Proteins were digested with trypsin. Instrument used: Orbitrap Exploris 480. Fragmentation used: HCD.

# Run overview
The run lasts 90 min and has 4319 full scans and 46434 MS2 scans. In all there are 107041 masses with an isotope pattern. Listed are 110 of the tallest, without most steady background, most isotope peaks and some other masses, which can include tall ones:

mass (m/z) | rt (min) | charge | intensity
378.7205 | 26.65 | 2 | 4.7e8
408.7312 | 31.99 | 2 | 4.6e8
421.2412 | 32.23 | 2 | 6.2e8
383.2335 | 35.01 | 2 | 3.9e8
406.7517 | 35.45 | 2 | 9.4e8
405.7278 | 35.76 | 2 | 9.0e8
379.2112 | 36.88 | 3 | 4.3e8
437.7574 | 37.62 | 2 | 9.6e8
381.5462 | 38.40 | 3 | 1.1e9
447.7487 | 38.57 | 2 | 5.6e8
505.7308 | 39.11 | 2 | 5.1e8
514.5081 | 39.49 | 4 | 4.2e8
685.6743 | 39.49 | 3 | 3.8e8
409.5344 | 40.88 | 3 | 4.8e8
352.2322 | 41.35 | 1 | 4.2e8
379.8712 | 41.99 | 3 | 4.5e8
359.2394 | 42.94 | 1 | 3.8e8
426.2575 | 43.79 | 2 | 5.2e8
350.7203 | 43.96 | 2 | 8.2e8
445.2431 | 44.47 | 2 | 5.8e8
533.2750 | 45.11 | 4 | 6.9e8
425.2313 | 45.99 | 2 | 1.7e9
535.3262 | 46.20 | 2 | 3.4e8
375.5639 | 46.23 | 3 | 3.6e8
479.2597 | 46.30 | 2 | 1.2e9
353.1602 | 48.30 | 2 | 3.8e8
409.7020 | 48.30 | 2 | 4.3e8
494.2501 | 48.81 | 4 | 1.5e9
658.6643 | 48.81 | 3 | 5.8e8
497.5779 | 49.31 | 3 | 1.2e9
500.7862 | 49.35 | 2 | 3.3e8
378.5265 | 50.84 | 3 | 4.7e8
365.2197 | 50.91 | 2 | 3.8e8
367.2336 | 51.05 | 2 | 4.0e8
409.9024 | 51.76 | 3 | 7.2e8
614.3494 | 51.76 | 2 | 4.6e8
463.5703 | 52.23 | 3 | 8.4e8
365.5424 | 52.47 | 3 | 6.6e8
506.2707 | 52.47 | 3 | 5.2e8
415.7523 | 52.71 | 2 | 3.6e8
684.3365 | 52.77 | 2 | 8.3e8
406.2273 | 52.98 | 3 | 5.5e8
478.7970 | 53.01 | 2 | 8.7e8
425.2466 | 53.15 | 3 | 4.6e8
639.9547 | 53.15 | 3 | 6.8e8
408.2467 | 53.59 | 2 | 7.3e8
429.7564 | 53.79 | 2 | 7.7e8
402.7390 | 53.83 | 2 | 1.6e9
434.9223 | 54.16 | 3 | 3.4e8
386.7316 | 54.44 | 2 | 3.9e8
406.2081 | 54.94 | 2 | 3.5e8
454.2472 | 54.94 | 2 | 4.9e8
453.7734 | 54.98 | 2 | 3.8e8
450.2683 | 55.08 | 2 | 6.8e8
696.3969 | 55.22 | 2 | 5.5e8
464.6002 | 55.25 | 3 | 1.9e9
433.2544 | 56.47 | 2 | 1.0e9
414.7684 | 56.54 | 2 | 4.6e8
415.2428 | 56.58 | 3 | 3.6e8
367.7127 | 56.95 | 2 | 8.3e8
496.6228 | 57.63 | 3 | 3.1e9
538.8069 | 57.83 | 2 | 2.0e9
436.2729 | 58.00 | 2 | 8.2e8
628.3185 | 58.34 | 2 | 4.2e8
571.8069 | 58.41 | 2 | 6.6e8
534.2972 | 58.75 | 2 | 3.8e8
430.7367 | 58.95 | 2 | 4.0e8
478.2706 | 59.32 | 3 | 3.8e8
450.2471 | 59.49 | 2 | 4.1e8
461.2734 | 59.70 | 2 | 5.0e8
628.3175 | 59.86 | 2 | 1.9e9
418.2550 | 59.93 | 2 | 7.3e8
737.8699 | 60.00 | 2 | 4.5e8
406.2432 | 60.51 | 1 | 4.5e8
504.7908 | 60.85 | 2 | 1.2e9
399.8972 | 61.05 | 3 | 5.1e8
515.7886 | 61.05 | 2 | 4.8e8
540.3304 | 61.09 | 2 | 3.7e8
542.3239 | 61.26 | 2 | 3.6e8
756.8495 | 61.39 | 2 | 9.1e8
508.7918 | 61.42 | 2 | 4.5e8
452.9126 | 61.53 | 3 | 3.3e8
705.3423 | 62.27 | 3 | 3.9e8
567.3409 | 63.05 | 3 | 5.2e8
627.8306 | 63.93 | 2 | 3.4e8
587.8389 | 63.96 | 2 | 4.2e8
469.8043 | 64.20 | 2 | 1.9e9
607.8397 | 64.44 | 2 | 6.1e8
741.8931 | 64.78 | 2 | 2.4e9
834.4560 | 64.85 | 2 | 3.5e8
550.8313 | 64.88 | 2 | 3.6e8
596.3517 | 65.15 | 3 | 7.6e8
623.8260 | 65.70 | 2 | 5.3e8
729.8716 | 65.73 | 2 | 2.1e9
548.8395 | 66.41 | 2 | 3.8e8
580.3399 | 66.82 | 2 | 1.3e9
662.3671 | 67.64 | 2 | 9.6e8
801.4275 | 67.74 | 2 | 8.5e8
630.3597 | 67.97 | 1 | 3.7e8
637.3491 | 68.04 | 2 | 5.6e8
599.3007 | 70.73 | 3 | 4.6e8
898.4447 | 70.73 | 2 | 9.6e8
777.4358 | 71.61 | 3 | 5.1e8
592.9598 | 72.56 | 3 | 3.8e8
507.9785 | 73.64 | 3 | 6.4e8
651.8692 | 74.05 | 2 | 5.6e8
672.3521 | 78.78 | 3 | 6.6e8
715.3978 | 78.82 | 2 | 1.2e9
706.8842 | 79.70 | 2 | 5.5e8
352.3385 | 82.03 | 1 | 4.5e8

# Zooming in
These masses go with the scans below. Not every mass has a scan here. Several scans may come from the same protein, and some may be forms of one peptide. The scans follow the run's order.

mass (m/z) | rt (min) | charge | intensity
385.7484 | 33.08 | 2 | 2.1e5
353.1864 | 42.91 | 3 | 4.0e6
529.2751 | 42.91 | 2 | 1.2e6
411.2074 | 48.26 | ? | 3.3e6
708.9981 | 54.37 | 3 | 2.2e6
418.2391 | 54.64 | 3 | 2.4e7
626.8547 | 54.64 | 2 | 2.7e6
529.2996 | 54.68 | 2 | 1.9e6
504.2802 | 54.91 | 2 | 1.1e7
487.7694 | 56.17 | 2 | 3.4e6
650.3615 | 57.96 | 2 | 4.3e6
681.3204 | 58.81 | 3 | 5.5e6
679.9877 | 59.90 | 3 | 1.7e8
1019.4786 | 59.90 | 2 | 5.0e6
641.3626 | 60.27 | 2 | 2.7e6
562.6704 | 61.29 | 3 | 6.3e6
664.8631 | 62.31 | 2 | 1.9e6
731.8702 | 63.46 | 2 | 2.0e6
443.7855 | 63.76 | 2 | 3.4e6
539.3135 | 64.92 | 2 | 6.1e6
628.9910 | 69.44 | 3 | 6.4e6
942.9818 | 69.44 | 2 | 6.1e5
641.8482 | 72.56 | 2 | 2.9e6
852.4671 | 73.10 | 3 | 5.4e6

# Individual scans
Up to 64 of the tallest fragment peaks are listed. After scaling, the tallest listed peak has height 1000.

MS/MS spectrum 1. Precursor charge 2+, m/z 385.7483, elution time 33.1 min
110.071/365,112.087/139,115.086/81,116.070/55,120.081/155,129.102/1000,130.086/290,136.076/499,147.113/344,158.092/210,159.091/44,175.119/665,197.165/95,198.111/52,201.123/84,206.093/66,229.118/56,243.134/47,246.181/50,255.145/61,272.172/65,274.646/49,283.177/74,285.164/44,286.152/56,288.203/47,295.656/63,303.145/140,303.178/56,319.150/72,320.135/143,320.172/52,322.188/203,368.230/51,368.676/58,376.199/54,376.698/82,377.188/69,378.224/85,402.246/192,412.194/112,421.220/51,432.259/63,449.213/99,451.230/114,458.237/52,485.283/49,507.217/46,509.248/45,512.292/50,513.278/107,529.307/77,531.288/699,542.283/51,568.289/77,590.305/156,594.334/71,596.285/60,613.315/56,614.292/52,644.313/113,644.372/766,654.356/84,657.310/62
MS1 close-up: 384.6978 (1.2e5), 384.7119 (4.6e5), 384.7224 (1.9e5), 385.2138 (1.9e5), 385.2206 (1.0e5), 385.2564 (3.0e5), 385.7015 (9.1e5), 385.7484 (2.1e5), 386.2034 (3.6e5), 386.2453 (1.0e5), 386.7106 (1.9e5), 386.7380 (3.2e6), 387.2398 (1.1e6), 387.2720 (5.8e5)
Proposed peptide: unidentified

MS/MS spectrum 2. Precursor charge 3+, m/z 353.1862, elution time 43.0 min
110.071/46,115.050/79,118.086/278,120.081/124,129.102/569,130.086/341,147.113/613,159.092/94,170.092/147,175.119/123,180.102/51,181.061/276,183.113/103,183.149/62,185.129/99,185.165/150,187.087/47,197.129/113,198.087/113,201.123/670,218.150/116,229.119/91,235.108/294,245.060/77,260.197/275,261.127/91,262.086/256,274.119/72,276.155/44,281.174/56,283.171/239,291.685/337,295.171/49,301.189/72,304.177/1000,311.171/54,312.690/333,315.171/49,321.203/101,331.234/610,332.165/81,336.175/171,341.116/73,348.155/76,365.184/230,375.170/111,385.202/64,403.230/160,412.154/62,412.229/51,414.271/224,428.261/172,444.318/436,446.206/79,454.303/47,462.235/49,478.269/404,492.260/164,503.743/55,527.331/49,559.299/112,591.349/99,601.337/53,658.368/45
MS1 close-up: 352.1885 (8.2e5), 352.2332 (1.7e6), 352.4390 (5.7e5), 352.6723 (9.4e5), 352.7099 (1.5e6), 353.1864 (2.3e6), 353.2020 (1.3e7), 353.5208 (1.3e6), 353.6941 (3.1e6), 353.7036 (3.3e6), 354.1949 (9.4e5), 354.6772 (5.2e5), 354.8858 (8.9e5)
Proposed peptide: GGGVEVFGHAK
Reliability: high
Peak identities:
| m/z | ion |
|---|---|
| 110.071 | immonium H |
| 115.050 | b2 |
| 120.081 | immonium F |
| 129.102 | y1-H2O |
| 130.086 | y1-NH3 |
| 147.113 | y1 |
| 201.123 | y2-NH3 |
| 218.150 | y2 |
| 315.171 | y9^3+ |
| 385.202 | y7-H2O^2+ |
| 412.229 | y4 |
| 559.299 | y5 |
| 658.368 | y6 |

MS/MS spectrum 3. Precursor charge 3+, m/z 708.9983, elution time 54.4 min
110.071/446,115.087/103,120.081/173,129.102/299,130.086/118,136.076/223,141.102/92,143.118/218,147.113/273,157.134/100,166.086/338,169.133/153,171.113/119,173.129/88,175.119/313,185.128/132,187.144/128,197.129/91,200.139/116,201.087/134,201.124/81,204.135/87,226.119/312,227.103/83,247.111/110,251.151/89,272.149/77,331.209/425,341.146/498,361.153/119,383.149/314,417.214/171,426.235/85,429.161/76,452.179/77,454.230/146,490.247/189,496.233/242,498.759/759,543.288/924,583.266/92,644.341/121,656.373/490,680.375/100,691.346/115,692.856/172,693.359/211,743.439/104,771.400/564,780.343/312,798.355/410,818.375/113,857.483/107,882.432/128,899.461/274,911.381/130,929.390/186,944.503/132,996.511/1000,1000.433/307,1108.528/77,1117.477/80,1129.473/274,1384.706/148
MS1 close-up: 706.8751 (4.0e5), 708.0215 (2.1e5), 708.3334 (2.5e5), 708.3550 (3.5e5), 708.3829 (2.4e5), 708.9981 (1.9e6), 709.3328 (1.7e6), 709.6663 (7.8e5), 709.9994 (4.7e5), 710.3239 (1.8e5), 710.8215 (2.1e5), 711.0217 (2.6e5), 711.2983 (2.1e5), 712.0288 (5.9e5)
Proposed peptide: NMHLSGGTMAEPQDIPDGVR
Reliability: high
Peak identities:
| m/z | ion |
|---|---|
| 110.071 | immonium H |
| 173.129 | int(LS-CO) |
| 175.119 | y1 |
| 201.087 | int(AE) |
| 201.124 | int(LS) |
| 226.119 | int(PQ) |
| 227.103 | int(EP) |
| 251.151 | int(HL) |
| 272.149 | y5^2+ |
| 331.209 | y3 |
| 341.146 | int(PQD) |
| 361.153 | int(GTMA) |
| 383.149 | b3 |
| 454.230 | int(PQDI) |
| 490.247 | y9-NH3^2+ |
| 496.233 | b4 |
| 498.759 | y9^2+ |
| 543.288 | y5 |
| 583.266 | b5 |
| 656.373 | y6 |
| 771.400 | y7 |
| 780.343 | b8-H2O |
| 798.355 | b8 |
| 882.432 | y8-NH3 |
| 899.461 | y8 |
| 911.381 | b9-H2O |
| 929.390 | b9 |
| 996.511 | y9 |
| 1000.433 | b10 |
| 1108.528 | y10-NH3 |
| 1129.473 | b11 |

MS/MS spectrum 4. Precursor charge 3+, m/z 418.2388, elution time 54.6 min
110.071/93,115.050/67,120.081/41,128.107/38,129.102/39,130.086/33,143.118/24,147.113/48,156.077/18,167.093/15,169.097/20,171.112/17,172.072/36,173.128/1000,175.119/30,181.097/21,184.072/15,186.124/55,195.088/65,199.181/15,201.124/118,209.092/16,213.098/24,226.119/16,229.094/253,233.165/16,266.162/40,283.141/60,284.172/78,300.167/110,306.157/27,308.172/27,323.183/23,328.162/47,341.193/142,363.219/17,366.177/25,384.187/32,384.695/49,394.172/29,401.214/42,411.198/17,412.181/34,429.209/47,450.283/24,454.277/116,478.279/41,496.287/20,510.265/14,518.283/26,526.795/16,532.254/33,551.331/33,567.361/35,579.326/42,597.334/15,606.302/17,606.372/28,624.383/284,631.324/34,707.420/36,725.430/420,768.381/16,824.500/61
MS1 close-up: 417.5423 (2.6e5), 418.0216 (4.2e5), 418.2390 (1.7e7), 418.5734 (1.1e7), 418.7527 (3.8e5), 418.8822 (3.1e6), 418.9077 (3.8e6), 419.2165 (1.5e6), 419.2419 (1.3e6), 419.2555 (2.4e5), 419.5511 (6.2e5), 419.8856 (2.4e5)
Proposed peptide: SLGGNVTGLLGHK
Reliability: high
Peak identities:
| m/z | ion |
|---|---|
| 110.071 | immonium H |
| 115.050 | int(GG) |
| 129.102 | y1-H2O |
| 130.086 | y1-NH3 |
| 143.118 | int(LG-CO) |
| 147.113 | y1 |
| 167.093 | int(GH-CO) |
| 171.112 | int(LG) |
| 172.072 | int(GN) |
| 173.128 | a2 |
| 195.088 | int(GH) |
| 201.124 | b2 |
| 229.094 | int(GGN) |
| 266.162 | y2-H2O |
| 284.172 | y2 |
| 308.172 | int(LGH) |
| 323.183 | y3-H2O |
| 328.162 | int(GGNV) |
| 341.193 | y3 |
| 363.219 | y7^2+ |
| 401.214 | a5 |
| 411.198 | b5-H2O |
| 412.181 | b5-NH3 |
| 429.209 | b5 |
| 454.277 | y4 |
| 510.265 | b6-H2O |
| 518.283 | y11-NH3^2+ |
| 526.795 | y11^2+ |
| 567.361 | y5 |
| 624.383 | y6 |
| 707.420 | y7-H2O |
| 725.430 | y7 |
| 824.500 | y8 |

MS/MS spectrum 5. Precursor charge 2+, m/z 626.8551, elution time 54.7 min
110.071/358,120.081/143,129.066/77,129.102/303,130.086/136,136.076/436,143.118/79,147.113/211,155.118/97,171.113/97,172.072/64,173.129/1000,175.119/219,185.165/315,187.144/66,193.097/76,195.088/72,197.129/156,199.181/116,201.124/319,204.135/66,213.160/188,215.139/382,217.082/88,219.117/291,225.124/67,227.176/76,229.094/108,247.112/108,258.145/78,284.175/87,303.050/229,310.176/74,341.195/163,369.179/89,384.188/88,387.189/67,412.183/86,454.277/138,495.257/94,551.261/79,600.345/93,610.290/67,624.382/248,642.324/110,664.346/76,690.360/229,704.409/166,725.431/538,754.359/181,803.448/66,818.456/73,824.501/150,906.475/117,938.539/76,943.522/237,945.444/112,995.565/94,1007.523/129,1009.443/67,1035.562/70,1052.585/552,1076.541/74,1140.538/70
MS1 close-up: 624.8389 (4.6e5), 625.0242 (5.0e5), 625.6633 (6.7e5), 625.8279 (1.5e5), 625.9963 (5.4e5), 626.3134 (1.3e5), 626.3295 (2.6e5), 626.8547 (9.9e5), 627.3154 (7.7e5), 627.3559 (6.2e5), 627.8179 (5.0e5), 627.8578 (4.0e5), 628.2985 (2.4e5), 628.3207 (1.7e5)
The same neutral mass as scan 4, at another charge and at about the same time. The peaks in common include that scan's b2, y1, y2, y3, y4, y6, y7 and y8.
Proposed peptide: SLGGNVTGLLGHK
Reliability: high
Peak identities:
| m/z | ion |
|---|---|
| 110.071 | immonium H |
| 129.102 | y1-H2O |
| 130.086 | y1-NH3 |
| 143.118 | int(LG-CO) |
| 147.113 | y1 |
| 171.113 | int(LG) |
| 172.072 | int(GN) |
| 173.129 | a2 |
| 195.088 | int(GH) |
| 199.181 | int(LL-CO) |
| 201.124 | b2 |
| 227.176 | int(LL) |
| 229.094 | int(GGN) |
| 258.145 | b3 |
| 284.175 | y2 |
| 341.195 | y3 |
| 412.183 | b5-NH3 |
| 454.277 | y4 |
| 624.382 | y6 |
| 725.431 | y7 |
| 824.501 | y8 |
| 938.539 | y9 |
| 995.565 | y10 |
| 1035.562 | y11-NH3 |
| 1052.585 | y11 |

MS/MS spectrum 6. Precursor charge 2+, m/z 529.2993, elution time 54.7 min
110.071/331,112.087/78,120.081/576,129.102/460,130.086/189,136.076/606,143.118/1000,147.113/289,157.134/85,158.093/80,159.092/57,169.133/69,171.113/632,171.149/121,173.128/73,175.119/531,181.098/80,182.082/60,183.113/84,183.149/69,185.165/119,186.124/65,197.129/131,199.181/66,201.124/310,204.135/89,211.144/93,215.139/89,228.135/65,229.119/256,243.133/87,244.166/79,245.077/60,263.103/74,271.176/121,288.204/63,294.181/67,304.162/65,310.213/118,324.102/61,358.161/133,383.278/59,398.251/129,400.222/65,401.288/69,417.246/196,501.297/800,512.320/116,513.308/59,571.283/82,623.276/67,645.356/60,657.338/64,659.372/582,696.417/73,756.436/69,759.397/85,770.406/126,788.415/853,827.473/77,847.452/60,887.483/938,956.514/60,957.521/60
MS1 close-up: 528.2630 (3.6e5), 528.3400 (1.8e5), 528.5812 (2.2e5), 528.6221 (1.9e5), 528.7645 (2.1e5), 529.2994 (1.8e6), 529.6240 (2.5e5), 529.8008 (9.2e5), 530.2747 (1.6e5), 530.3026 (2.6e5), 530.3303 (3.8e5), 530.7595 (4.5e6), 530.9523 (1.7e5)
Proposed peptide: AVVEEIIER
Reliability: high
Peak identities:
| m/z | ion |
|---|---|
| 112.087 | immonium R-NH3 |
| 143.118 | a2 |
| 158.093 | y1-NH3 |
| 171.113 | b2 |
| 175.119 | y1 |
| 201.124 | int(VE-CO) |
| 215.139 | int(EI-CO) |
| 229.119 | int(VE) |
| 243.133 | int(EI) |
| 304.162 | y2 |
| 358.161 | int(VEE) |
| 400.222 | y3-NH3 |
| 417.246 | y3 |
| 512.320 | y4-H2O |
| 513.308 | y4-NH3 |
| 659.372 | y5 |
| 770.406 | y6-H2O |
| 788.415 | y6 |
| 887.483 | y7 |

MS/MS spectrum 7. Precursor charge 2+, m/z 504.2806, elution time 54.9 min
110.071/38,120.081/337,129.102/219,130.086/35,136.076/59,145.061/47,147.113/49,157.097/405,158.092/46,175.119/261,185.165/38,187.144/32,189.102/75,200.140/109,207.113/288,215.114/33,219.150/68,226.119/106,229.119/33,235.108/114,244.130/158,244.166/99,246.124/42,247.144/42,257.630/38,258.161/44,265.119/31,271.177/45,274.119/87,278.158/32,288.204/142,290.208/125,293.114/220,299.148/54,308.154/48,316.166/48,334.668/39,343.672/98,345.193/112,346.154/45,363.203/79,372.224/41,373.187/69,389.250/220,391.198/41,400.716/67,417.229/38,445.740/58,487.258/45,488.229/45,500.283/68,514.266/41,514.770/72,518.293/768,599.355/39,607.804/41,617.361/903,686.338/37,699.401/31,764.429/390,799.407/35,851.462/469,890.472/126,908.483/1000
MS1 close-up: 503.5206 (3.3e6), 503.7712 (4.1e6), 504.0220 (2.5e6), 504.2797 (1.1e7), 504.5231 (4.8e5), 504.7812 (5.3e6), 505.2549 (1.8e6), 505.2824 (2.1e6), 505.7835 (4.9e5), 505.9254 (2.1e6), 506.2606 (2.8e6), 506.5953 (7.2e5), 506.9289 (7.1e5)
Proposed peptide: VGSFVETLR
Reliability: high
Peak identities:
| m/z | ion |
|---|---|
| 120.081 | immonium F |
| 129.102 | a2 |
| 145.061 | int(GS) |
| 157.097 | b2 |
| 158.092 | y1-NH3 |
| 175.119 | y1 |
| 207.113 | int(SF-CO) |
| 219.150 | int(FV-CO) |
| 226.119 | b3-H2O |
| 229.119 | int(VE) |
| 235.108 | int(SF) |
| 244.130 | b3 |
| 247.144 | int(FV) |
| 271.177 | y2-NH3 |
| 288.204 | y2 |
| 363.203 | a4 |
| 372.224 | y3-NH3 |
| 373.187 | b4-H2O |
| 389.250 | y3 |
| 391.198 | b4 |
| 417.229 | y7-H2O^2+ |
| 445.740 | y8-H2O^2+ |
| 500.283 | y4-H2O |
| 518.293 | y4 |
| 599.355 | y5-H2O |
| 617.361 | y5 |
| 764.429 | y6 |
| 851.462 | y7 |
| 890.472 | y8-H2O |
| 908.483 | y8 |

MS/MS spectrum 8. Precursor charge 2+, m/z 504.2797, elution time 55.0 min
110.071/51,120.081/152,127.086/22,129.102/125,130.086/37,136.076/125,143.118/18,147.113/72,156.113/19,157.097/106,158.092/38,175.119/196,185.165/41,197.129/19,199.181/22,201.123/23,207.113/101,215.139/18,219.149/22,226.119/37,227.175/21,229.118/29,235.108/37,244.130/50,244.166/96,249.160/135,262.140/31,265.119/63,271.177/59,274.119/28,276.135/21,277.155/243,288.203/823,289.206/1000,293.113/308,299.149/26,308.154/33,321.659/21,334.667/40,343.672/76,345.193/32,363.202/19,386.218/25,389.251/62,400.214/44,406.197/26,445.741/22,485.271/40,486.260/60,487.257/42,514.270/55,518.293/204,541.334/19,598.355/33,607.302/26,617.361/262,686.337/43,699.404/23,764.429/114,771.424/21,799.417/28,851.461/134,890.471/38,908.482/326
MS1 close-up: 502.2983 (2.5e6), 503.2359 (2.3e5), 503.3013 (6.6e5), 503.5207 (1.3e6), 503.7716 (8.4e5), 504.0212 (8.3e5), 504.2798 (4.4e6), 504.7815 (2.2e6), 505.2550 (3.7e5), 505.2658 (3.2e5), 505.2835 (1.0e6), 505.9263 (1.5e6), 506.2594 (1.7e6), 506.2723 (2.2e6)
The same precursor as scan 7 and at about the same time. Shared peaks include scan 7's y1, y2, y3, y4, y5, y6, y7 and y8.
Proposed peptide: VGSFVETLR
Reliability: high
Peak identities:
| m/z | ion |
|---|---|
| 120.081 | immonium F |
| 129.102 | a2 |
| 157.097 | b2 |
| 158.092 | y1-NH3 |
| 175.119 | y1 |
| 197.129 | int(TL-H2O) |
| 201.123 | int(VE-CO) |
| 207.113 | int(SF-CO) |
| 215.139 | int(TL) |
| 226.119 | b3-H2O |
| 229.118 | int(VE) |
| 235.108 | int(SF) |
| 244.130 | b3 |
| 271.177 | y2-NH3 |
| 288.203 | y2 |
| 389.251 | y3 |
| 445.741 | y8-H2O^2+ |
| 518.293 | y4 |
| 617.361 | y5 |
| 764.429 | y6 |
| 851.461 | y7 |
| 890.471 | y8-H2O |
| 908.482 | y8 |
Likely also present: RGYHTAILDADVTGPSIPK/4 at m/z 503.52, with y1 147.113, y2 244.166, y5 541.334, y6 598.355, b6 686.337, y7 699.404, b7 799.417

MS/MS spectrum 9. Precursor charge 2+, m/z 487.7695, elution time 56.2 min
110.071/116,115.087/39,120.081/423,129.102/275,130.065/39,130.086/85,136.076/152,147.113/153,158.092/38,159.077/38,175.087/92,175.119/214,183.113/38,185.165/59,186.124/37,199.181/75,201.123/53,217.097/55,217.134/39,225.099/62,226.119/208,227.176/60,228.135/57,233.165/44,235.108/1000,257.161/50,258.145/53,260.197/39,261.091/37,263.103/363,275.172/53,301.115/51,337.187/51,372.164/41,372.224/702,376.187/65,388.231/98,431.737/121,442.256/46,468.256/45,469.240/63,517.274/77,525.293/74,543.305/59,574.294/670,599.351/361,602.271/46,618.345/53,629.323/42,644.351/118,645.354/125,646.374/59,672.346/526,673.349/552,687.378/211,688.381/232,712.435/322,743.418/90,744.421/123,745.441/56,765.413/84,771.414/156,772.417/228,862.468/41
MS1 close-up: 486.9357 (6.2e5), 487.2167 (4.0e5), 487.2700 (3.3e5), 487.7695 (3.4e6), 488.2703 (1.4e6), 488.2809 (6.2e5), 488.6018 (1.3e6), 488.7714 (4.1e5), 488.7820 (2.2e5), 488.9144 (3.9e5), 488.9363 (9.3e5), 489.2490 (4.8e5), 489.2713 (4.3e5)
Proposed peptide: DFILNPQK
Reliability: fairly high
Peak identities:
| m/z | ion |
|---|---|
| 120.081 | immonium F |
| 129.102 | y1-H2O |
| 130.086 | y1-NH3 |
| 147.113 | y1 |
| 235.108 | a2 |
| 257.161 | y2-H2O |
| 258.145 | y2-NH3 |
| 263.103 | b2 |
| 275.172 | y2 |
| 372.224 | y3 |
| 376.187 | b3 |
| 468.256 | y4-H2O |
| 469.240 | y4-NH3 |
| 599.351 | y5 |
| 712.435 | y6 |
Likely also present: RWVTEVLGENVR/3 at m/z 486.60, with y1 175.119, y3 388.231, b3 442.256, y4 517.274, b4 543.305, y5 574.294, b5 672.346, y6 687.378, b6 771.414

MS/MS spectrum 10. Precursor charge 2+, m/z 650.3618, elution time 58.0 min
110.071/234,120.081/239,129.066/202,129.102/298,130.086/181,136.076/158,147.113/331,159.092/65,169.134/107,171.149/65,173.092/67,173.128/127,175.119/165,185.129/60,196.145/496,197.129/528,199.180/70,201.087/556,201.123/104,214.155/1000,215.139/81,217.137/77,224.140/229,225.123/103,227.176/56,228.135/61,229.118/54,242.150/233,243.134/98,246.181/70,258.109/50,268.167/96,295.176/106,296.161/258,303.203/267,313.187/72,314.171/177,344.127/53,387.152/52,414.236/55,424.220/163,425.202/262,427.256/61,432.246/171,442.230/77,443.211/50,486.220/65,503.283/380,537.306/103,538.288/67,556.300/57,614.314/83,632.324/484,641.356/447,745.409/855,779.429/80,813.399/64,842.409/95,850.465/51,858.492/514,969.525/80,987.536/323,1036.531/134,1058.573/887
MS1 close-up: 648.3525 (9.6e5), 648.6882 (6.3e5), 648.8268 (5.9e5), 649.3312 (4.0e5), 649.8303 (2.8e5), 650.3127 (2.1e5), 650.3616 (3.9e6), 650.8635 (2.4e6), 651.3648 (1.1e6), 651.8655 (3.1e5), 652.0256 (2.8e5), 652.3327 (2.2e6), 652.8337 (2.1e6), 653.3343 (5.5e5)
Proposed peptide: QIAEIIEAEGVK
Reliability: high
Peak identities:
| m/z | ion |
|---|---|
| 129.102 | y1-H2O |
| 130.086 | y1-NH3 |
| 147.113 | y1 |
| 173.092 | int(AE-CO) |
| 185.129 | int(IA) |
| 199.180 | int(II-CO) |
| 201.087 | int(AE) |
| 214.155 | a2 |
| 215.139 | int(EI-CO) |
| 224.140 | b2-H2O |
| 225.123 | b2-NH3 |
| 227.176 | int(II) |
| 242.150 | b2 |
| 243.134 | int(EI) |
| 246.181 | y2 |
| 258.109 | int(AEG) |
| 295.176 | b3-H2O |
| 296.161 | b3-NH3 |
| 303.203 | y3 |
| 313.187 | b3 |
| 314.171 | int(IAE) |
| 387.152 | int(EAEG) |
| 414.236 | y4-H2O |
| 424.220 | b4-H2O |
| 425.202 | b4-NH3 |
| 427.256 | int(IAEI) |
| 432.246 | y4 |
| 442.230 | b4 |
| 443.211 | int(IEAE) |
| 503.283 | y5 |
| 537.306 | b5-H2O |
| 538.288 | b5-NH3 |
| 614.314 | y6-H2O |
| 632.324 | y6 |
| 641.356 | parent-H2O^2+ |
| 745.409 | y7 |
| 779.429 | b7-H2O |
| 850.465 | b8-H2O |
| 858.492 | y8 |
| 969.525 | y9-H2O |
| 987.536 | y9 |
| 1036.531 | b10-H2O |
| 1058.573 | y10 |

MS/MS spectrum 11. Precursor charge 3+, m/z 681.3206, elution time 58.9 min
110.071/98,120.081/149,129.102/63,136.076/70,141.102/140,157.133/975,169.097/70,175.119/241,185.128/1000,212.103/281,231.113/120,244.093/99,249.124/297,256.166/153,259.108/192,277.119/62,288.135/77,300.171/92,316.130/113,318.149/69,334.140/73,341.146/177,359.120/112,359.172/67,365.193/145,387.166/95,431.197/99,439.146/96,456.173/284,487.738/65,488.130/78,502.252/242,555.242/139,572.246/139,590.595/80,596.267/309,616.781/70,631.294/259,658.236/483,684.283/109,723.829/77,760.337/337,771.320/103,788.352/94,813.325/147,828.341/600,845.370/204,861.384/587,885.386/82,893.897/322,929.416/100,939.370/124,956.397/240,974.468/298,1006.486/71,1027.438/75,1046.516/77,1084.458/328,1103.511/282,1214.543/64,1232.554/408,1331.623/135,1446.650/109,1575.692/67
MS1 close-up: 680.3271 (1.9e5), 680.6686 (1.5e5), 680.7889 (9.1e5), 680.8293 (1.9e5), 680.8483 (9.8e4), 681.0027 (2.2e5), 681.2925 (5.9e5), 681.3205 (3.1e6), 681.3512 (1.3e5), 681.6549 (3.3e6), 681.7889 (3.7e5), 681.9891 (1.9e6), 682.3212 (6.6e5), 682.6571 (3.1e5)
Proposed peptide: ALAPNEDVEELTEEHW[+3.9949]R
Reliability: fairly high
Peak identities:
| m/z | ion |
|---|---|
| 110.071 | immonium H |
| 141.102 | int(AP-CO) |
| 157.133 | a2 |
| 169.097 | int(AP) |
| 175.119 | y1 |
| 185.128 | b2 |
| 212.103 | int(PN) |
| 244.093 | int(NE) |
| 256.166 | b3 |
| 341.146 | int(PNE) |
| 359.120 | int(NED) |
| 365.193 | y2 |
| 431.197 | y6^2+ |
| 456.173 | int(PNED) |
| 487.738 | y7^2+ |
| 502.252 | y3 |
| 555.242 | int(PNEDV) |
| 596.267 | y14^3+ |
| 616.781 | y9^2+ |
| 631.294 | y4 |
| 684.283 | int(PNEDVE) |
| 723.829 | y11^2+ |
| 760.337 | y5 |
| 788.352 | y12^2+ |
| 845.370 | y13^2+ |
| 861.384 | y6 |
| 885.386 | y14-NH3^2+ |
| 893.897 | y14^2+ |
| 929.416 | y15^2+ |
| 974.468 | y7 |
| 1103.511 | y8 |
| 1214.543 | y9-H2O |
| 1232.554 | y9 |
| 1331.623 | y10 |
| 1446.650 | y11 |
| 1575.692 | y12 |

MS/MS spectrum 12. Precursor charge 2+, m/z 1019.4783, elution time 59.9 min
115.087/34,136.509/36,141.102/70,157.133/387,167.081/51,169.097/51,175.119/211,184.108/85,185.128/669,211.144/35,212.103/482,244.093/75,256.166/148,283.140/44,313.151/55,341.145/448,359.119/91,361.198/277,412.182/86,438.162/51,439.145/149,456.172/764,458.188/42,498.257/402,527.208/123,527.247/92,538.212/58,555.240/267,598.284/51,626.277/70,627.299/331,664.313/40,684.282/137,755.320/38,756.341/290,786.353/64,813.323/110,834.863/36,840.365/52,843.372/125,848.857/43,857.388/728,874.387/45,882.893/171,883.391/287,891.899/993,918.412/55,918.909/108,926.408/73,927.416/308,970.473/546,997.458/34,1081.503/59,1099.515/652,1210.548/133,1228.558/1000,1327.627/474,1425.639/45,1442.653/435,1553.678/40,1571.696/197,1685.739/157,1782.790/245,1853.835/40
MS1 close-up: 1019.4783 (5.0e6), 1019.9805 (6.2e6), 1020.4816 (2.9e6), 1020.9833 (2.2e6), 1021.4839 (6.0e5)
Compared with scan 11, this peptide measures about 4.00 Da lighter. Recurring here: that scan's b2, b3 and y1. Moved by the same mass: scan 11's y2 to 361.198, y3 to 498.257, y4 to 627.299, y5 to 756.341, y6 to 857.388.
Proposed peptide: ALAPNEDVEELTEEHWR
Reliability: high
Peak identities:
| m/z | ion |
|---|---|
| 141.102 | int(AP-CO) |
| 157.133 | a2 |
| 169.097 | int(AP) |
| 175.119 | y1 |
| 184.108 | int(PN-CO) |
| 185.128 | b2 |
| 212.103 | int(PN) |
| 244.093 | int(NE) |
| 256.166 | b3 |
| 283.140 | int(APN) |
| 341.145 | int(PNE) |
| 359.119 | int(NED) |
| 361.198 | y2 |
| 412.182 | int(APNE) |
| 456.172 | int(PNED) |
| 458.188 | int(NEDV) |
| 498.257 | y3 |
| 555.240 | int(PNEDV) |
| 627.299 | y4 |
| 664.313 | y10^2+ |
| 684.282 | int(PNEDVE) |
| 756.341 | y5 |
| 786.353 | y12^2+ |
| 834.863 | y13-NH3^2+ |
| 840.365 | y6-NH3 |
| 843.372 | y13^2+ |
| 857.388 | y6 |
| 882.893 | y14-H2O^2+ |
| 883.391 | y14-NH3^2+ |
| 891.899 | y14^2+ |
| 918.412 | y15-H2O^2+ |
| 918.909 | y15-NH3^2+ |
| 927.416 | y15^2+ |
| 970.473 | y7 |
| 1081.503 | y8-H2O |
| 1099.515 | y8 |
| 1210.548 | y9-H2O |
| 1228.558 | y9 |
| 1327.627 | y10 |
| 1425.639 | y11-NH3 |
| 1442.653 | y11 |
| 1553.678 | y12-H2O |
| 1571.696 | y12 |
| 1685.739 | y13 |
| 1782.790 | y14 |
| 1853.835 | y15 |

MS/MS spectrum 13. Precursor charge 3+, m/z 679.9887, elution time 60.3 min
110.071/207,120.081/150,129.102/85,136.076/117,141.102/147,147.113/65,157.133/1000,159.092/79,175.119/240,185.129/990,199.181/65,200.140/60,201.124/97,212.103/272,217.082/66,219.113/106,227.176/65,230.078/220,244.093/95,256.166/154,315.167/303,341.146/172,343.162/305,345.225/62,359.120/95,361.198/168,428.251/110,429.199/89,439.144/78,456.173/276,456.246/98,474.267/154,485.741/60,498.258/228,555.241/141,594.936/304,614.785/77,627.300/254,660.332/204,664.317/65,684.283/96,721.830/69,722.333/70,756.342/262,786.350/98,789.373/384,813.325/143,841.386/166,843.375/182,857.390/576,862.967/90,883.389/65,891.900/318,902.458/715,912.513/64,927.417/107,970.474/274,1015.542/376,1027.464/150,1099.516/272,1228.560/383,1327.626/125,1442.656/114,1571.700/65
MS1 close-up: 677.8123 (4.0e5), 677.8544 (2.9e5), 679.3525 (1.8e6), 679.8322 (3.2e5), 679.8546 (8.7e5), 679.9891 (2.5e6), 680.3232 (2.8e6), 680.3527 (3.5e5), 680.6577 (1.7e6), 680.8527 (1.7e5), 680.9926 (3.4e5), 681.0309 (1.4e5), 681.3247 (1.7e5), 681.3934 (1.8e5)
Same neutral mass as scan 12, at another charge and at about the same time. Recurring here: that scan's y10, y10^2+, y11, y12, y12^2+, y13^2+, y14^2+ and y15^2+.
Proposed peptide: ALAPNEDVEELTEEHWR
Reliability: high
Peak identities:
| m/z | ion |
|---|---|
| 110.071 | immonium H |
| 157.133 | a2 |
| 159.092 | immonium W |
| 175.119 | y1 |
| 185.129 | b2 |
| 212.103 | int(PN) |
| 244.093 | int(NE) |
| 256.166 | b3 |
| 341.146 | int(PNE) |
| 359.120 | int(NED) |
| 361.198 | y2 |
| 429.199 | y6^2+ |
| 456.173 | int(PNED) |
| 485.741 | y7^2+ |
| 498.258 | y3 |
| 555.241 | int(PNEDV) |
| 594.936 | y14^3+ |
| 614.785 | y9^2+ |
| 627.300 | y4 |
| 664.317 | y10^2+ |
| 684.283 | int(PNEDVE) |
| 721.830 | y11^2+ |
| 722.333 | y11^2+ isotope |
| 756.342 | y5 |
| 786.350 | y12^2+ |
| 843.375 | y13^2+ |
| 857.390 | y6 |
| 883.389 | y14-NH3^2+ |
| 891.900 | y14^2+ |
| 927.417 | y15^2+ |
| 970.474 | y7 |
| 1099.516 | y8 |
| 1228.560 | y9 |
| 1327.626 | y10 |
| 1442.656 | y11 |
| 1571.700 | y12 |
Likely also present: GGDIILEADEGLR/2 at m/z 679.35, with b3 230.078, b4 343.162, y3 345.225, b5 456.246, y4 474.267, y6 660.332, y7 789.373, y8 902.458, y9 1015.542

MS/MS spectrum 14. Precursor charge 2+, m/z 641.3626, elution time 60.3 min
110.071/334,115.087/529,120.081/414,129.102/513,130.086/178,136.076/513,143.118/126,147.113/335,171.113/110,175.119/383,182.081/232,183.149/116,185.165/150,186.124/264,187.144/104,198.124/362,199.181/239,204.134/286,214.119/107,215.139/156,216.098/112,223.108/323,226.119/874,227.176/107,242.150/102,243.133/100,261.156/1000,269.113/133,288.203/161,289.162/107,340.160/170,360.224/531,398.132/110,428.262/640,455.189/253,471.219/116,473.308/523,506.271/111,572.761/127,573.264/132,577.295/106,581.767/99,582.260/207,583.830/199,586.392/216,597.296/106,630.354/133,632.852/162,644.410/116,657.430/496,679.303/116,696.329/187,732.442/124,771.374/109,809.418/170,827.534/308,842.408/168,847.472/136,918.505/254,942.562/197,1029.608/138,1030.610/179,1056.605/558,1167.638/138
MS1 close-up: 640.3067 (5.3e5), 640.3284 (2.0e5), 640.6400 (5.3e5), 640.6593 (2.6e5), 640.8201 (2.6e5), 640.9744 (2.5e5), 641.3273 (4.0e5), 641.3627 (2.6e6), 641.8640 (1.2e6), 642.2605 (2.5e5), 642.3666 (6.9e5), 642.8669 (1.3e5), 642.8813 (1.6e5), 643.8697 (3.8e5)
Proposed peptide: PQNDGIAILVGGK
Reliability: high
Peak identities:
| m/z | ion |
|---|---|
| 129.102 | y1-H2O |
| 130.086 | y1-NH3 |
| 143.118 | int(GI-CO) |
| 147.113 | y1 |
| 171.113 | int(GI) |
| 186.124 | y2-H2O |
| 198.124 | a2 |
| 199.181 | int(IL-CO) |
| 204.134 | y2 |
| 214.119 | int(VGG) |
| 226.119 | b2 |
| 227.176 | int(IL) |
| 242.150 | int(GIA) |
| 261.156 | y3 |
| 340.160 | b3 |
| 360.224 | y4 |
| 455.189 | b4 |
| 473.308 | y5 |
| 583.830 | y12-H2O^2+ |
| 586.392 | y6 |
| 632.852 | parent-NH3^2+ |
| 657.430 | y7 |
| 679.303 | b7-NH3 |
| 696.329 | b7 |
| 809.418 | b8 |
| 827.534 | y9 |
| 942.562 | y10 |
| 1056.605 | y11 |
| 1167.638 | y12-NH3 |

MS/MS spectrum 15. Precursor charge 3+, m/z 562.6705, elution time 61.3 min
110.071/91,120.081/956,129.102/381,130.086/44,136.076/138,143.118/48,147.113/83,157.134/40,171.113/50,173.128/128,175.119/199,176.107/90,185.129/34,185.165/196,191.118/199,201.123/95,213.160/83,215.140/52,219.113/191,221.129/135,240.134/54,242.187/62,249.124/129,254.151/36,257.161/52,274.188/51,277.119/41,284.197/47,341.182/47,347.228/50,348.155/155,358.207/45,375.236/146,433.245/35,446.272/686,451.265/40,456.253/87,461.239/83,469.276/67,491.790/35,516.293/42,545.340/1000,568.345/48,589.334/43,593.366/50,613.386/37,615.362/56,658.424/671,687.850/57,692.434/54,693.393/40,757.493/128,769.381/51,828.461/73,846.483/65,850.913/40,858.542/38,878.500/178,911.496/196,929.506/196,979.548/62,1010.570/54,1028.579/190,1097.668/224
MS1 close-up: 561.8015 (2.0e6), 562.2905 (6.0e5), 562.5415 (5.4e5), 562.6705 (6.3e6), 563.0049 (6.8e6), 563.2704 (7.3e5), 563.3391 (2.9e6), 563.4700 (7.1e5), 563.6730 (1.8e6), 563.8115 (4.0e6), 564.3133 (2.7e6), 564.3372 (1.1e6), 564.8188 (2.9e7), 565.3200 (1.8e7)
Proposed peptide: FAELKPAATVIVATVR
Reliability: high
Peak identities:
| m/z | ion |
|---|---|
| 120.081 | immonium F |
| 143.118 | int(VA-CO) |
| 171.113 | int(VA) |
| 173.128 | int(TV-CO) |
| 175.119 | y1 |
| 185.165 | int(VI-CO) |
| 191.118 | a2 |
| 201.123 | int(TV) |
| 213.160 | int(VI) |
| 219.113 | b2 |
| 240.134 | int(PAA) |
| 242.187 | int(LK) |
| 257.161 | y2-NH3 |
| 274.188 | y2 |
| 284.197 | int(IVA) |
| 341.182 | int(PAAT) |
| 348.155 | b3 |
| 358.207 | y3-NH3 |
| 375.236 | y3 |
| 433.245 | a4 |
| 446.272 | y4 |
| 456.253 | b9-H2O^2+ |
| 461.239 | b4 |
| 545.340 | y5 |
| 589.334 | b5 |
| 613.386 | y12^2+ |
| 658.424 | y6 |
| 757.493 | y7 |
| 828.461 | b8 |
| 858.542 | y8 |
| 911.496 | b9-H2O |
| 929.506 | b9 |
| 1010.570 | b10-H2O |
| 1028.579 | b10 |
| 1097.668 | y11 |

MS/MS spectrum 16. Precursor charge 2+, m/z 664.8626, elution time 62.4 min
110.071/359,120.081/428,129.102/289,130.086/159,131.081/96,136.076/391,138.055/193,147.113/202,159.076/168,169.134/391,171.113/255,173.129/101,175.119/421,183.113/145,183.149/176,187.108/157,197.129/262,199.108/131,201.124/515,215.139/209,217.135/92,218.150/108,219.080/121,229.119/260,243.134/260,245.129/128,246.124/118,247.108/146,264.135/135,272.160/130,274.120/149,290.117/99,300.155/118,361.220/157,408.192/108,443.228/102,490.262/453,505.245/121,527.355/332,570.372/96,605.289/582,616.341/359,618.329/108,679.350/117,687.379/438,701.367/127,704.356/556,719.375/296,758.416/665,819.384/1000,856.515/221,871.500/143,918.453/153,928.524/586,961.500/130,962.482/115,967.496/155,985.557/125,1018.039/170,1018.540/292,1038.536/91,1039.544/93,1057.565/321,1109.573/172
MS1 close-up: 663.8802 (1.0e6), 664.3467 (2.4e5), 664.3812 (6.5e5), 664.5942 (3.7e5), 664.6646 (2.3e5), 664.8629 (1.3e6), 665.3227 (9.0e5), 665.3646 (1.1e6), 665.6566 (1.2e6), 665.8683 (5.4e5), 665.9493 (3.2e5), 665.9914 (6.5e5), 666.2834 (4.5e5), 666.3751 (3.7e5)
Proposed peptide: SALEGLAAGLAAER
Reliability: high
Peak identities:
| m/z | ion |
|---|---|
| 131.081 | a2 |
| 159.076 | b2 |
| 175.119 | y1 |
| 272.160 | b3 |
| 300.155 | int(LEG) |
| 616.341 | y6 |
| 687.379 | y7 |
| 758.416 | y8 |
| 871.500 | y9 |
| 928.524 | y10 |
| 1039.544 | y11-H2O |
| 1057.565 | y11 |

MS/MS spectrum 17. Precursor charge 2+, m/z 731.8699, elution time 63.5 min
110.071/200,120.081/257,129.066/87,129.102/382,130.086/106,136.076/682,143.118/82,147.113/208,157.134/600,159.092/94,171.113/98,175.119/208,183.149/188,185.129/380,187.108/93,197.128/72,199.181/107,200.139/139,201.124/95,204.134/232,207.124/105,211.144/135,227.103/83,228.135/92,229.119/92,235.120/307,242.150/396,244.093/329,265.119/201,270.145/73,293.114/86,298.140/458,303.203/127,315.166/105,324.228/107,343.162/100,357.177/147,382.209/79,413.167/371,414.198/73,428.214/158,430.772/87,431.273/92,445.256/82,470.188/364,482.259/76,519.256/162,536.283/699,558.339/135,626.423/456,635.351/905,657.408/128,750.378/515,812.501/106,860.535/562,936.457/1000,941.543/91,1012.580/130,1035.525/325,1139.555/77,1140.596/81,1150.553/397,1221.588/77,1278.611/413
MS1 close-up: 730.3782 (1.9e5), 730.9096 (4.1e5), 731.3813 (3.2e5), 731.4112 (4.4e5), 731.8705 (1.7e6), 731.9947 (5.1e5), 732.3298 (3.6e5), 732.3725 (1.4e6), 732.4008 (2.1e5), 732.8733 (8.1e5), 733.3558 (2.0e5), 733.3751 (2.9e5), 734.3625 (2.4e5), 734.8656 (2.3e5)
Proposed peptide: ALGADVWDVPTYR
Reliability: high
Peak identities:
| m/z | ion |
|---|---|
| 129.066 | int(GA) |
| 136.076 | immonium Y |
| 143.118 | int(LG-CO) |
| 157.134 | a2 |
| 159.092 | immonium W |
| 171.113 | int(LG) |
| 175.119 | y1 |
| 185.129 | b2 |
| 197.128 | int(VP) |
| 242.150 | b3 |
| 244.093 | int(GAD) |
| 265.119 | int(TY) |
| 343.162 | int(GADV) |
| 357.177 | int(LGAD) |
| 428.214 | b5 |
| 519.256 | y4-NH3 |
| 536.283 | y4 |
| 635.351 | y5 |
| 750.378 | y6 |
| 936.457 | y7 |
| 1035.525 | y8 |
| 1150.553 | y9 |
| 1221.588 | y10 |
| 1278.611 | y11 |

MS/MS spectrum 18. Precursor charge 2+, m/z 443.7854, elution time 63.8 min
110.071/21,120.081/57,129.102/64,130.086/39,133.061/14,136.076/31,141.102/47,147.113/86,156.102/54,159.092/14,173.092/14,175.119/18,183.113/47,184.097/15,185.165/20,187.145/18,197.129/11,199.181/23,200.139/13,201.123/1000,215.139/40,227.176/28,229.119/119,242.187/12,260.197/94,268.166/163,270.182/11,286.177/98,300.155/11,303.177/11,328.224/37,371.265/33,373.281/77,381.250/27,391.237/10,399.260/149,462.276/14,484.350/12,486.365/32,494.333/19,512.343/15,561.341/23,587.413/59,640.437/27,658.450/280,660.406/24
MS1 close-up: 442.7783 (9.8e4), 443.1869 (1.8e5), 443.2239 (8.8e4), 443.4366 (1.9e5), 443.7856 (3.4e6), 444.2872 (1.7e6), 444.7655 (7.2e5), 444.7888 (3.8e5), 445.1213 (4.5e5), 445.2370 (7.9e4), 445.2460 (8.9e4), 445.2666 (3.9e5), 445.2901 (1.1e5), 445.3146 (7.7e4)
Proposed peptide: DIATILIK
Reliability: high
Peak identities:
| m/z | ion |
|---|---|
| 129.102 | y1-H2O |
| 130.086 | y1-NH3 |
| 147.113 | y1 |
| 173.092 | int(AT) |
| 187.145 | int(TI-CO) |
| 197.129 | int(TI-H2O) |
| 199.181 | int(IL-CO) |
| 201.123 | a2 |
| 215.139 | int(TI) |
| 227.176 | int(IL) |
| 229.119 | b2 |
| 242.187 | y2-H2O |
| 260.197 | y2 |
| 268.166 | int(IAT-H2O) |
| 286.177 | int(IAT) |
| 300.155 | b3 |
| 328.224 | int(TIL) |
| 373.281 | y3 |
| 399.260 | int(IATI) |
| 486.365 | y4 |
| 587.413 | y5 |
| 640.437 | y6-H2O |
| 658.450 | y6 |

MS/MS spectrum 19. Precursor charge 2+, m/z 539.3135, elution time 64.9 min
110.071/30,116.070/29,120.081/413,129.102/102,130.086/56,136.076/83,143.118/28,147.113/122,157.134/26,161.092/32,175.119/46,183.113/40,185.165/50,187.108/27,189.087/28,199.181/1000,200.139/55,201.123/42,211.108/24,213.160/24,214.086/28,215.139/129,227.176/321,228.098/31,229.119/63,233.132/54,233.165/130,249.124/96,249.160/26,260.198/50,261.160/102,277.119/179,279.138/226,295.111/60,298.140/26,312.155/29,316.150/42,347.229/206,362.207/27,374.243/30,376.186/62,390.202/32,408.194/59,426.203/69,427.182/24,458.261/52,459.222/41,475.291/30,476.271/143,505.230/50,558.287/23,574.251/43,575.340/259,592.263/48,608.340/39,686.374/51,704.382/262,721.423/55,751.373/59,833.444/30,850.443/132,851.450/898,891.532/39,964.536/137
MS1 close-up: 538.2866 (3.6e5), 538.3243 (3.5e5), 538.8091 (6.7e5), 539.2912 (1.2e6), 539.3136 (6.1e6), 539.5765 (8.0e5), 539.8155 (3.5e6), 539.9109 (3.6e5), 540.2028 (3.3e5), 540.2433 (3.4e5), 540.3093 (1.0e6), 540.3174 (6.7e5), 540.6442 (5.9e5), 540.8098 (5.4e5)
Proposed peptide: LLFEVESLK
Reliability: high
Peak identities:
| m/z | ion |
|---|---|
| 120.081 | immonium F |
| 129.102 | y1-H2O |
| 130.086 | y1-NH3 |
| 147.113 | y1 |
| 183.113 | int(SL-H2O) |
| 199.181 | a2 |
| 201.123 | int(SL) |
| 211.108 | int(EV-H2O) |
| 227.176 | b2 |
| 229.119 | int(EV) |
| 233.165 | int(LF-CO) |
| 249.124 | int(FE-CO) |
| 260.198 | y2 |
| 261.160 | int(LF) |
| 277.119 | int(FE) |
| 298.140 | int(VES-H2O) |
| 316.150 | int(VES) |
| 347.229 | y3 |
| 374.243 | b3 |
| 376.186 | int(FEV) |
| 390.202 | int(LFE) |
| 458.261 | y4-H2O |
| 476.271 | y4 |
| 505.230 | int(FEVE) |
| 575.340 | y5 |
| 686.374 | y6-H2O |
| 704.382 | y6 |
| 833.444 | y7-H2O |
| 851.450 | y7 |
| 964.536 | y8 |

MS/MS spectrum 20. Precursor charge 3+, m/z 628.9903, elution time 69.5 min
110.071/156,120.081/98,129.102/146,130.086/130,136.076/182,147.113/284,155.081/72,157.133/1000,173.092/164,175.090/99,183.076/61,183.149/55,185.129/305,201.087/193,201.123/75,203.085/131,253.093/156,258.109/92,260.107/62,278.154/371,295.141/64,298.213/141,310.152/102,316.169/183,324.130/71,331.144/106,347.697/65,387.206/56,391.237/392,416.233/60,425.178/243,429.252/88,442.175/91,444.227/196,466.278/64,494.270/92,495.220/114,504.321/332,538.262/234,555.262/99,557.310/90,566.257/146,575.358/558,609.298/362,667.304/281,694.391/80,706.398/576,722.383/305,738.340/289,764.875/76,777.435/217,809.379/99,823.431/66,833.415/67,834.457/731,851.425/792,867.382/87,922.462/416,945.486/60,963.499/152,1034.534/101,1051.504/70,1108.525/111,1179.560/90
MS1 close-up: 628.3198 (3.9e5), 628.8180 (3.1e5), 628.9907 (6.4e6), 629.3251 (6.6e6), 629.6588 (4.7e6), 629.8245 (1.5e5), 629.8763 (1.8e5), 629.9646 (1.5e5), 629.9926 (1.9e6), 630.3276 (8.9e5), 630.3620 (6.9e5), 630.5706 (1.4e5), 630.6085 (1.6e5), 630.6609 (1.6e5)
Proposed peptide: AITAHDLEAEGAMALLMK
Reliability: high
Peak identities:
| m/z | ion |
|---|---|
| 110.071 | immonium H |
| 129.102 | y1-H2O |
| 130.086 | y1-NH3 |
| 147.113 | y1 |
| 155.081 | int(TA-H2O) |
| 157.133 | a2 |
| 173.092 | int(TA) |
| 175.090 | int(AM-CO) |
| 183.076 | int(EA-H2O) |
| 185.129 | b2 |
| 201.087 | int(EA) |
| 203.085 | int(AM) |
| 253.093 | int(HD) |
| 258.109 | int(AEG) |
| 260.107 | int(GAM) |
| 278.154 | y2 |
| 298.213 | int(ALL) |
| 310.152 | int(TAH) |
| 316.169 | int(MAL) |
| 324.130 | int(AHD) |
| 331.144 | int(GAMA) |
| 387.206 | int(AMAL) |
| 391.237 | y3 |
| 425.178 | int(TAHD) |
| 429.252 | int(MALL) |
| 466.278 | a5 |
| 494.270 | b5 |
| 495.220 | int(HDLE) |
| 504.321 | y4 |
| 575.358 | y5 |
| 609.298 | b6 |
| 694.391 | a7 |
| 706.398 | y6 |
| 722.383 | b7 |
| 764.875 | y14^2+ |
| 777.435 | y7 |
| 823.431 | a8 |
| 833.415 | b8-H2O |
| 834.457 | y8 |
| 851.425 | b8 |
| 922.462 | b9 |
| 945.486 | y9-H2O |
| 963.499 | y9 |
| 1034.534 | y10 |
| 1051.504 | b10 |
| 1108.525 | b11 |
| 1179.560 | b12 |

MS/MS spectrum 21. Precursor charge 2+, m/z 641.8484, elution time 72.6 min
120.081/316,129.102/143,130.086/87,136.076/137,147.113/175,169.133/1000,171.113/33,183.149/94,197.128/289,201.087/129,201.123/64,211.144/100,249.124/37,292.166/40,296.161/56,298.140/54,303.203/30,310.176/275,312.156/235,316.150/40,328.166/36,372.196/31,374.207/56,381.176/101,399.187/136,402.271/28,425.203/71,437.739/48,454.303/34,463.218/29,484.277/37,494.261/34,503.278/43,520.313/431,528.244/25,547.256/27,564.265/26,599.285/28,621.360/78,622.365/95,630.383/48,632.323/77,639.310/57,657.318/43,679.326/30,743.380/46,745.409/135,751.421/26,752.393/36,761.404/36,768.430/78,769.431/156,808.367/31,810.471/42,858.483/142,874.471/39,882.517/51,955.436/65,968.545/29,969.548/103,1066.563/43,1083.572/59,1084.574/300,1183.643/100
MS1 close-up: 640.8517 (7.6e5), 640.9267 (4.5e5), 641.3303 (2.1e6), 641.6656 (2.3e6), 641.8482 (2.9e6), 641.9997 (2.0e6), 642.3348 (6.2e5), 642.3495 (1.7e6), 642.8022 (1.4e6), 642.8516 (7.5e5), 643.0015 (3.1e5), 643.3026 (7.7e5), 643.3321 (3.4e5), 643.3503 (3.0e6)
Compared with scan 10, this peptide measures about 17.03 Da lighter. The peaks in common include that scan's y1, y3, y5, y6 and y7. Shifted by that mass: that scan's b3 to 296.161, b4 to 425.203.
Proposed peptide: [-17.0265]-QIAEIIEAEGVK
Reliability: high
Peak identities:
| m/z | ion |
|---|---|
| 129.102 | y1-H2O |
| 130.086 | y1-NH3 |
| 147.113 | y1 |
| 197.128 | a2 |
| 296.161 | b3 |
| 303.203 | y3 |
| 425.203 | b4 |
| 503.278 | y5 |
| 632.323 | y6 |
| 745.409 | y7 |
Likely also present: LGEGTGAALMFPM[+15.9949]VEAALK/3 at m/z 641.33, with b2 171.113, y4 402.271, y6 630.383, b8 657.318, y8 874.471

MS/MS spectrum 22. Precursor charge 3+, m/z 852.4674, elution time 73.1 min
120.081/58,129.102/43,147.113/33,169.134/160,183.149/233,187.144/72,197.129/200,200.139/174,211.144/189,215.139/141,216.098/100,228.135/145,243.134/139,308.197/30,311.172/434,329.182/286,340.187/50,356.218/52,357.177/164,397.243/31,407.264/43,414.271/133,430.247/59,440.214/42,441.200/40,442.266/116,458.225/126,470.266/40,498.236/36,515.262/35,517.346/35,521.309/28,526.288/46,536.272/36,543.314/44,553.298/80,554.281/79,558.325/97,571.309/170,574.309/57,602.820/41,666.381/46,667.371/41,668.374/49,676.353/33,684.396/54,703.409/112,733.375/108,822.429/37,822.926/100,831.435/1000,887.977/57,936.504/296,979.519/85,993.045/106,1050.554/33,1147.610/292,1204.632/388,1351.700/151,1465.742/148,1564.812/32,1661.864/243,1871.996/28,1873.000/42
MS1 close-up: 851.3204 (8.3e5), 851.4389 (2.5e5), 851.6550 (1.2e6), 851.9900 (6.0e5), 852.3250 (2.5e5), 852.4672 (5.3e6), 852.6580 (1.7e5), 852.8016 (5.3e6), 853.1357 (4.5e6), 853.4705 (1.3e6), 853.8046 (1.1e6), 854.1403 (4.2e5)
Proposed peptide: LTNIEIPIPVNFGPAFEGETIRK
Reliability: high
Peak identities:
| m/z | ion |
|---|---|
| 120.081 | immonium F |
| 129.102 | y1-H2O |
| 147.113 | y1 |
| 183.149 | int(IP-CO) |
| 187.144 | a2 |
| 197.129 | b2-H2O |
| 200.139 | y3-NH3^2+ |
| 211.144 | int(IP) |
| 215.139 | b2 |
| 216.098 | int(TN) |
| 228.135 | int(NI) |
| 243.134 | int(IE) |
| 308.197 | int(PIP) |
| 311.172 | b3-H2O |
| 329.182 | b3 |
| 340.187 | int(EIP) |
| 356.218 | int(IEI) |
| 357.177 | int(NIE) |
| 407.264 | int(PIPV) |
| 414.271 | a4 |
| 442.266 | b4 |
| 458.225 | int(TNIE) |
| 515.262 | int(PVNFG) |
| 517.346 | y4 |
| 521.309 | int(PIPVN) |
| 543.314 | a5 |
| 553.298 | b5-H2O |
| 554.281 | b5-NH3 |
| 571.309 | b5 |
| 574.309 | y10^2+ |
| 602.820 | y11^2+ |
| 666.381 | b6-H2O |
| 667.371 | b6-NH3 |
| 668.374 | int(PIPVNF) |
| 676.353 | y12^2+ |
| 684.396 | b6 |
| 703.409 | y6 |
| 733.375 | y13^2+ |
| 822.429 | y15-H2O^2+ |
| 822.926 | y15-NH3^2+ |
| 831.435 | y15^2+ |
| 887.977 | y16^2+ |
| 936.504 | y17^2+ |
| 979.519 | y8 |
| 993.045 | y18^2+ |
| 1050.554 | y9 |
| 1147.610 | y10 |
| 1204.632 | y11 |
| 1351.700 | y12 |
| 1465.742 | y13 |
| 1564.812 | y14 |
| 1661.864 | y15 |
| 1871.996 | y17 |
| 1873.000 | y17 isotope |

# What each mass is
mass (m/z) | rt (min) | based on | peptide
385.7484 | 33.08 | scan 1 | unassigned
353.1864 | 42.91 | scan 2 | GGGVEVFGHAK
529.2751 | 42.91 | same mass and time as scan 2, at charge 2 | GGGVEVFGHAK
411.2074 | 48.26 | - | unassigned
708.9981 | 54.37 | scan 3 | NMHLSGGTMAEPQDIPDGVR
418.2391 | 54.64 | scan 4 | SLGGNVTGLLGHK
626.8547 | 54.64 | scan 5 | SLGGNVTGLLGHK
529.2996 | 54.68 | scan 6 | AVVEEIIER
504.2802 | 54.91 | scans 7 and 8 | VGSFVETLR
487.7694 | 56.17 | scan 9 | DFILNPQK
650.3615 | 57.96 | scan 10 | QIAEIIEAEGVK
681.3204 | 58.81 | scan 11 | ALAPNEDVEELTEEHW[+3.9949]R
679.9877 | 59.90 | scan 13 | ALAPNEDVEELTEEHWR
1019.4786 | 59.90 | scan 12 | ALAPNEDVEELTEEHWR
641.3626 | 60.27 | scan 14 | PQNDGIAILVGGK
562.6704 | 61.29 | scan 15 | FAELKPAATVIVATVR
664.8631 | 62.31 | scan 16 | SALEGLAAGLAAER
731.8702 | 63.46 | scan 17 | ALGADVWDVPTYR
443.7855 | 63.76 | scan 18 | DIATILIK
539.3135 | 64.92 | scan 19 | LLFEVESLK
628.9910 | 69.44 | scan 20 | AITAHDLEAEGAMALLMK
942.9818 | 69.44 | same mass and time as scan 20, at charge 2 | AITAHDLEAEGAMALLMK
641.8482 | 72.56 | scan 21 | [-17.0265]-QIAEIIEAEGVK
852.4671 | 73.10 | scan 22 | LTNIEIPIPVNFGPAFEGETIRK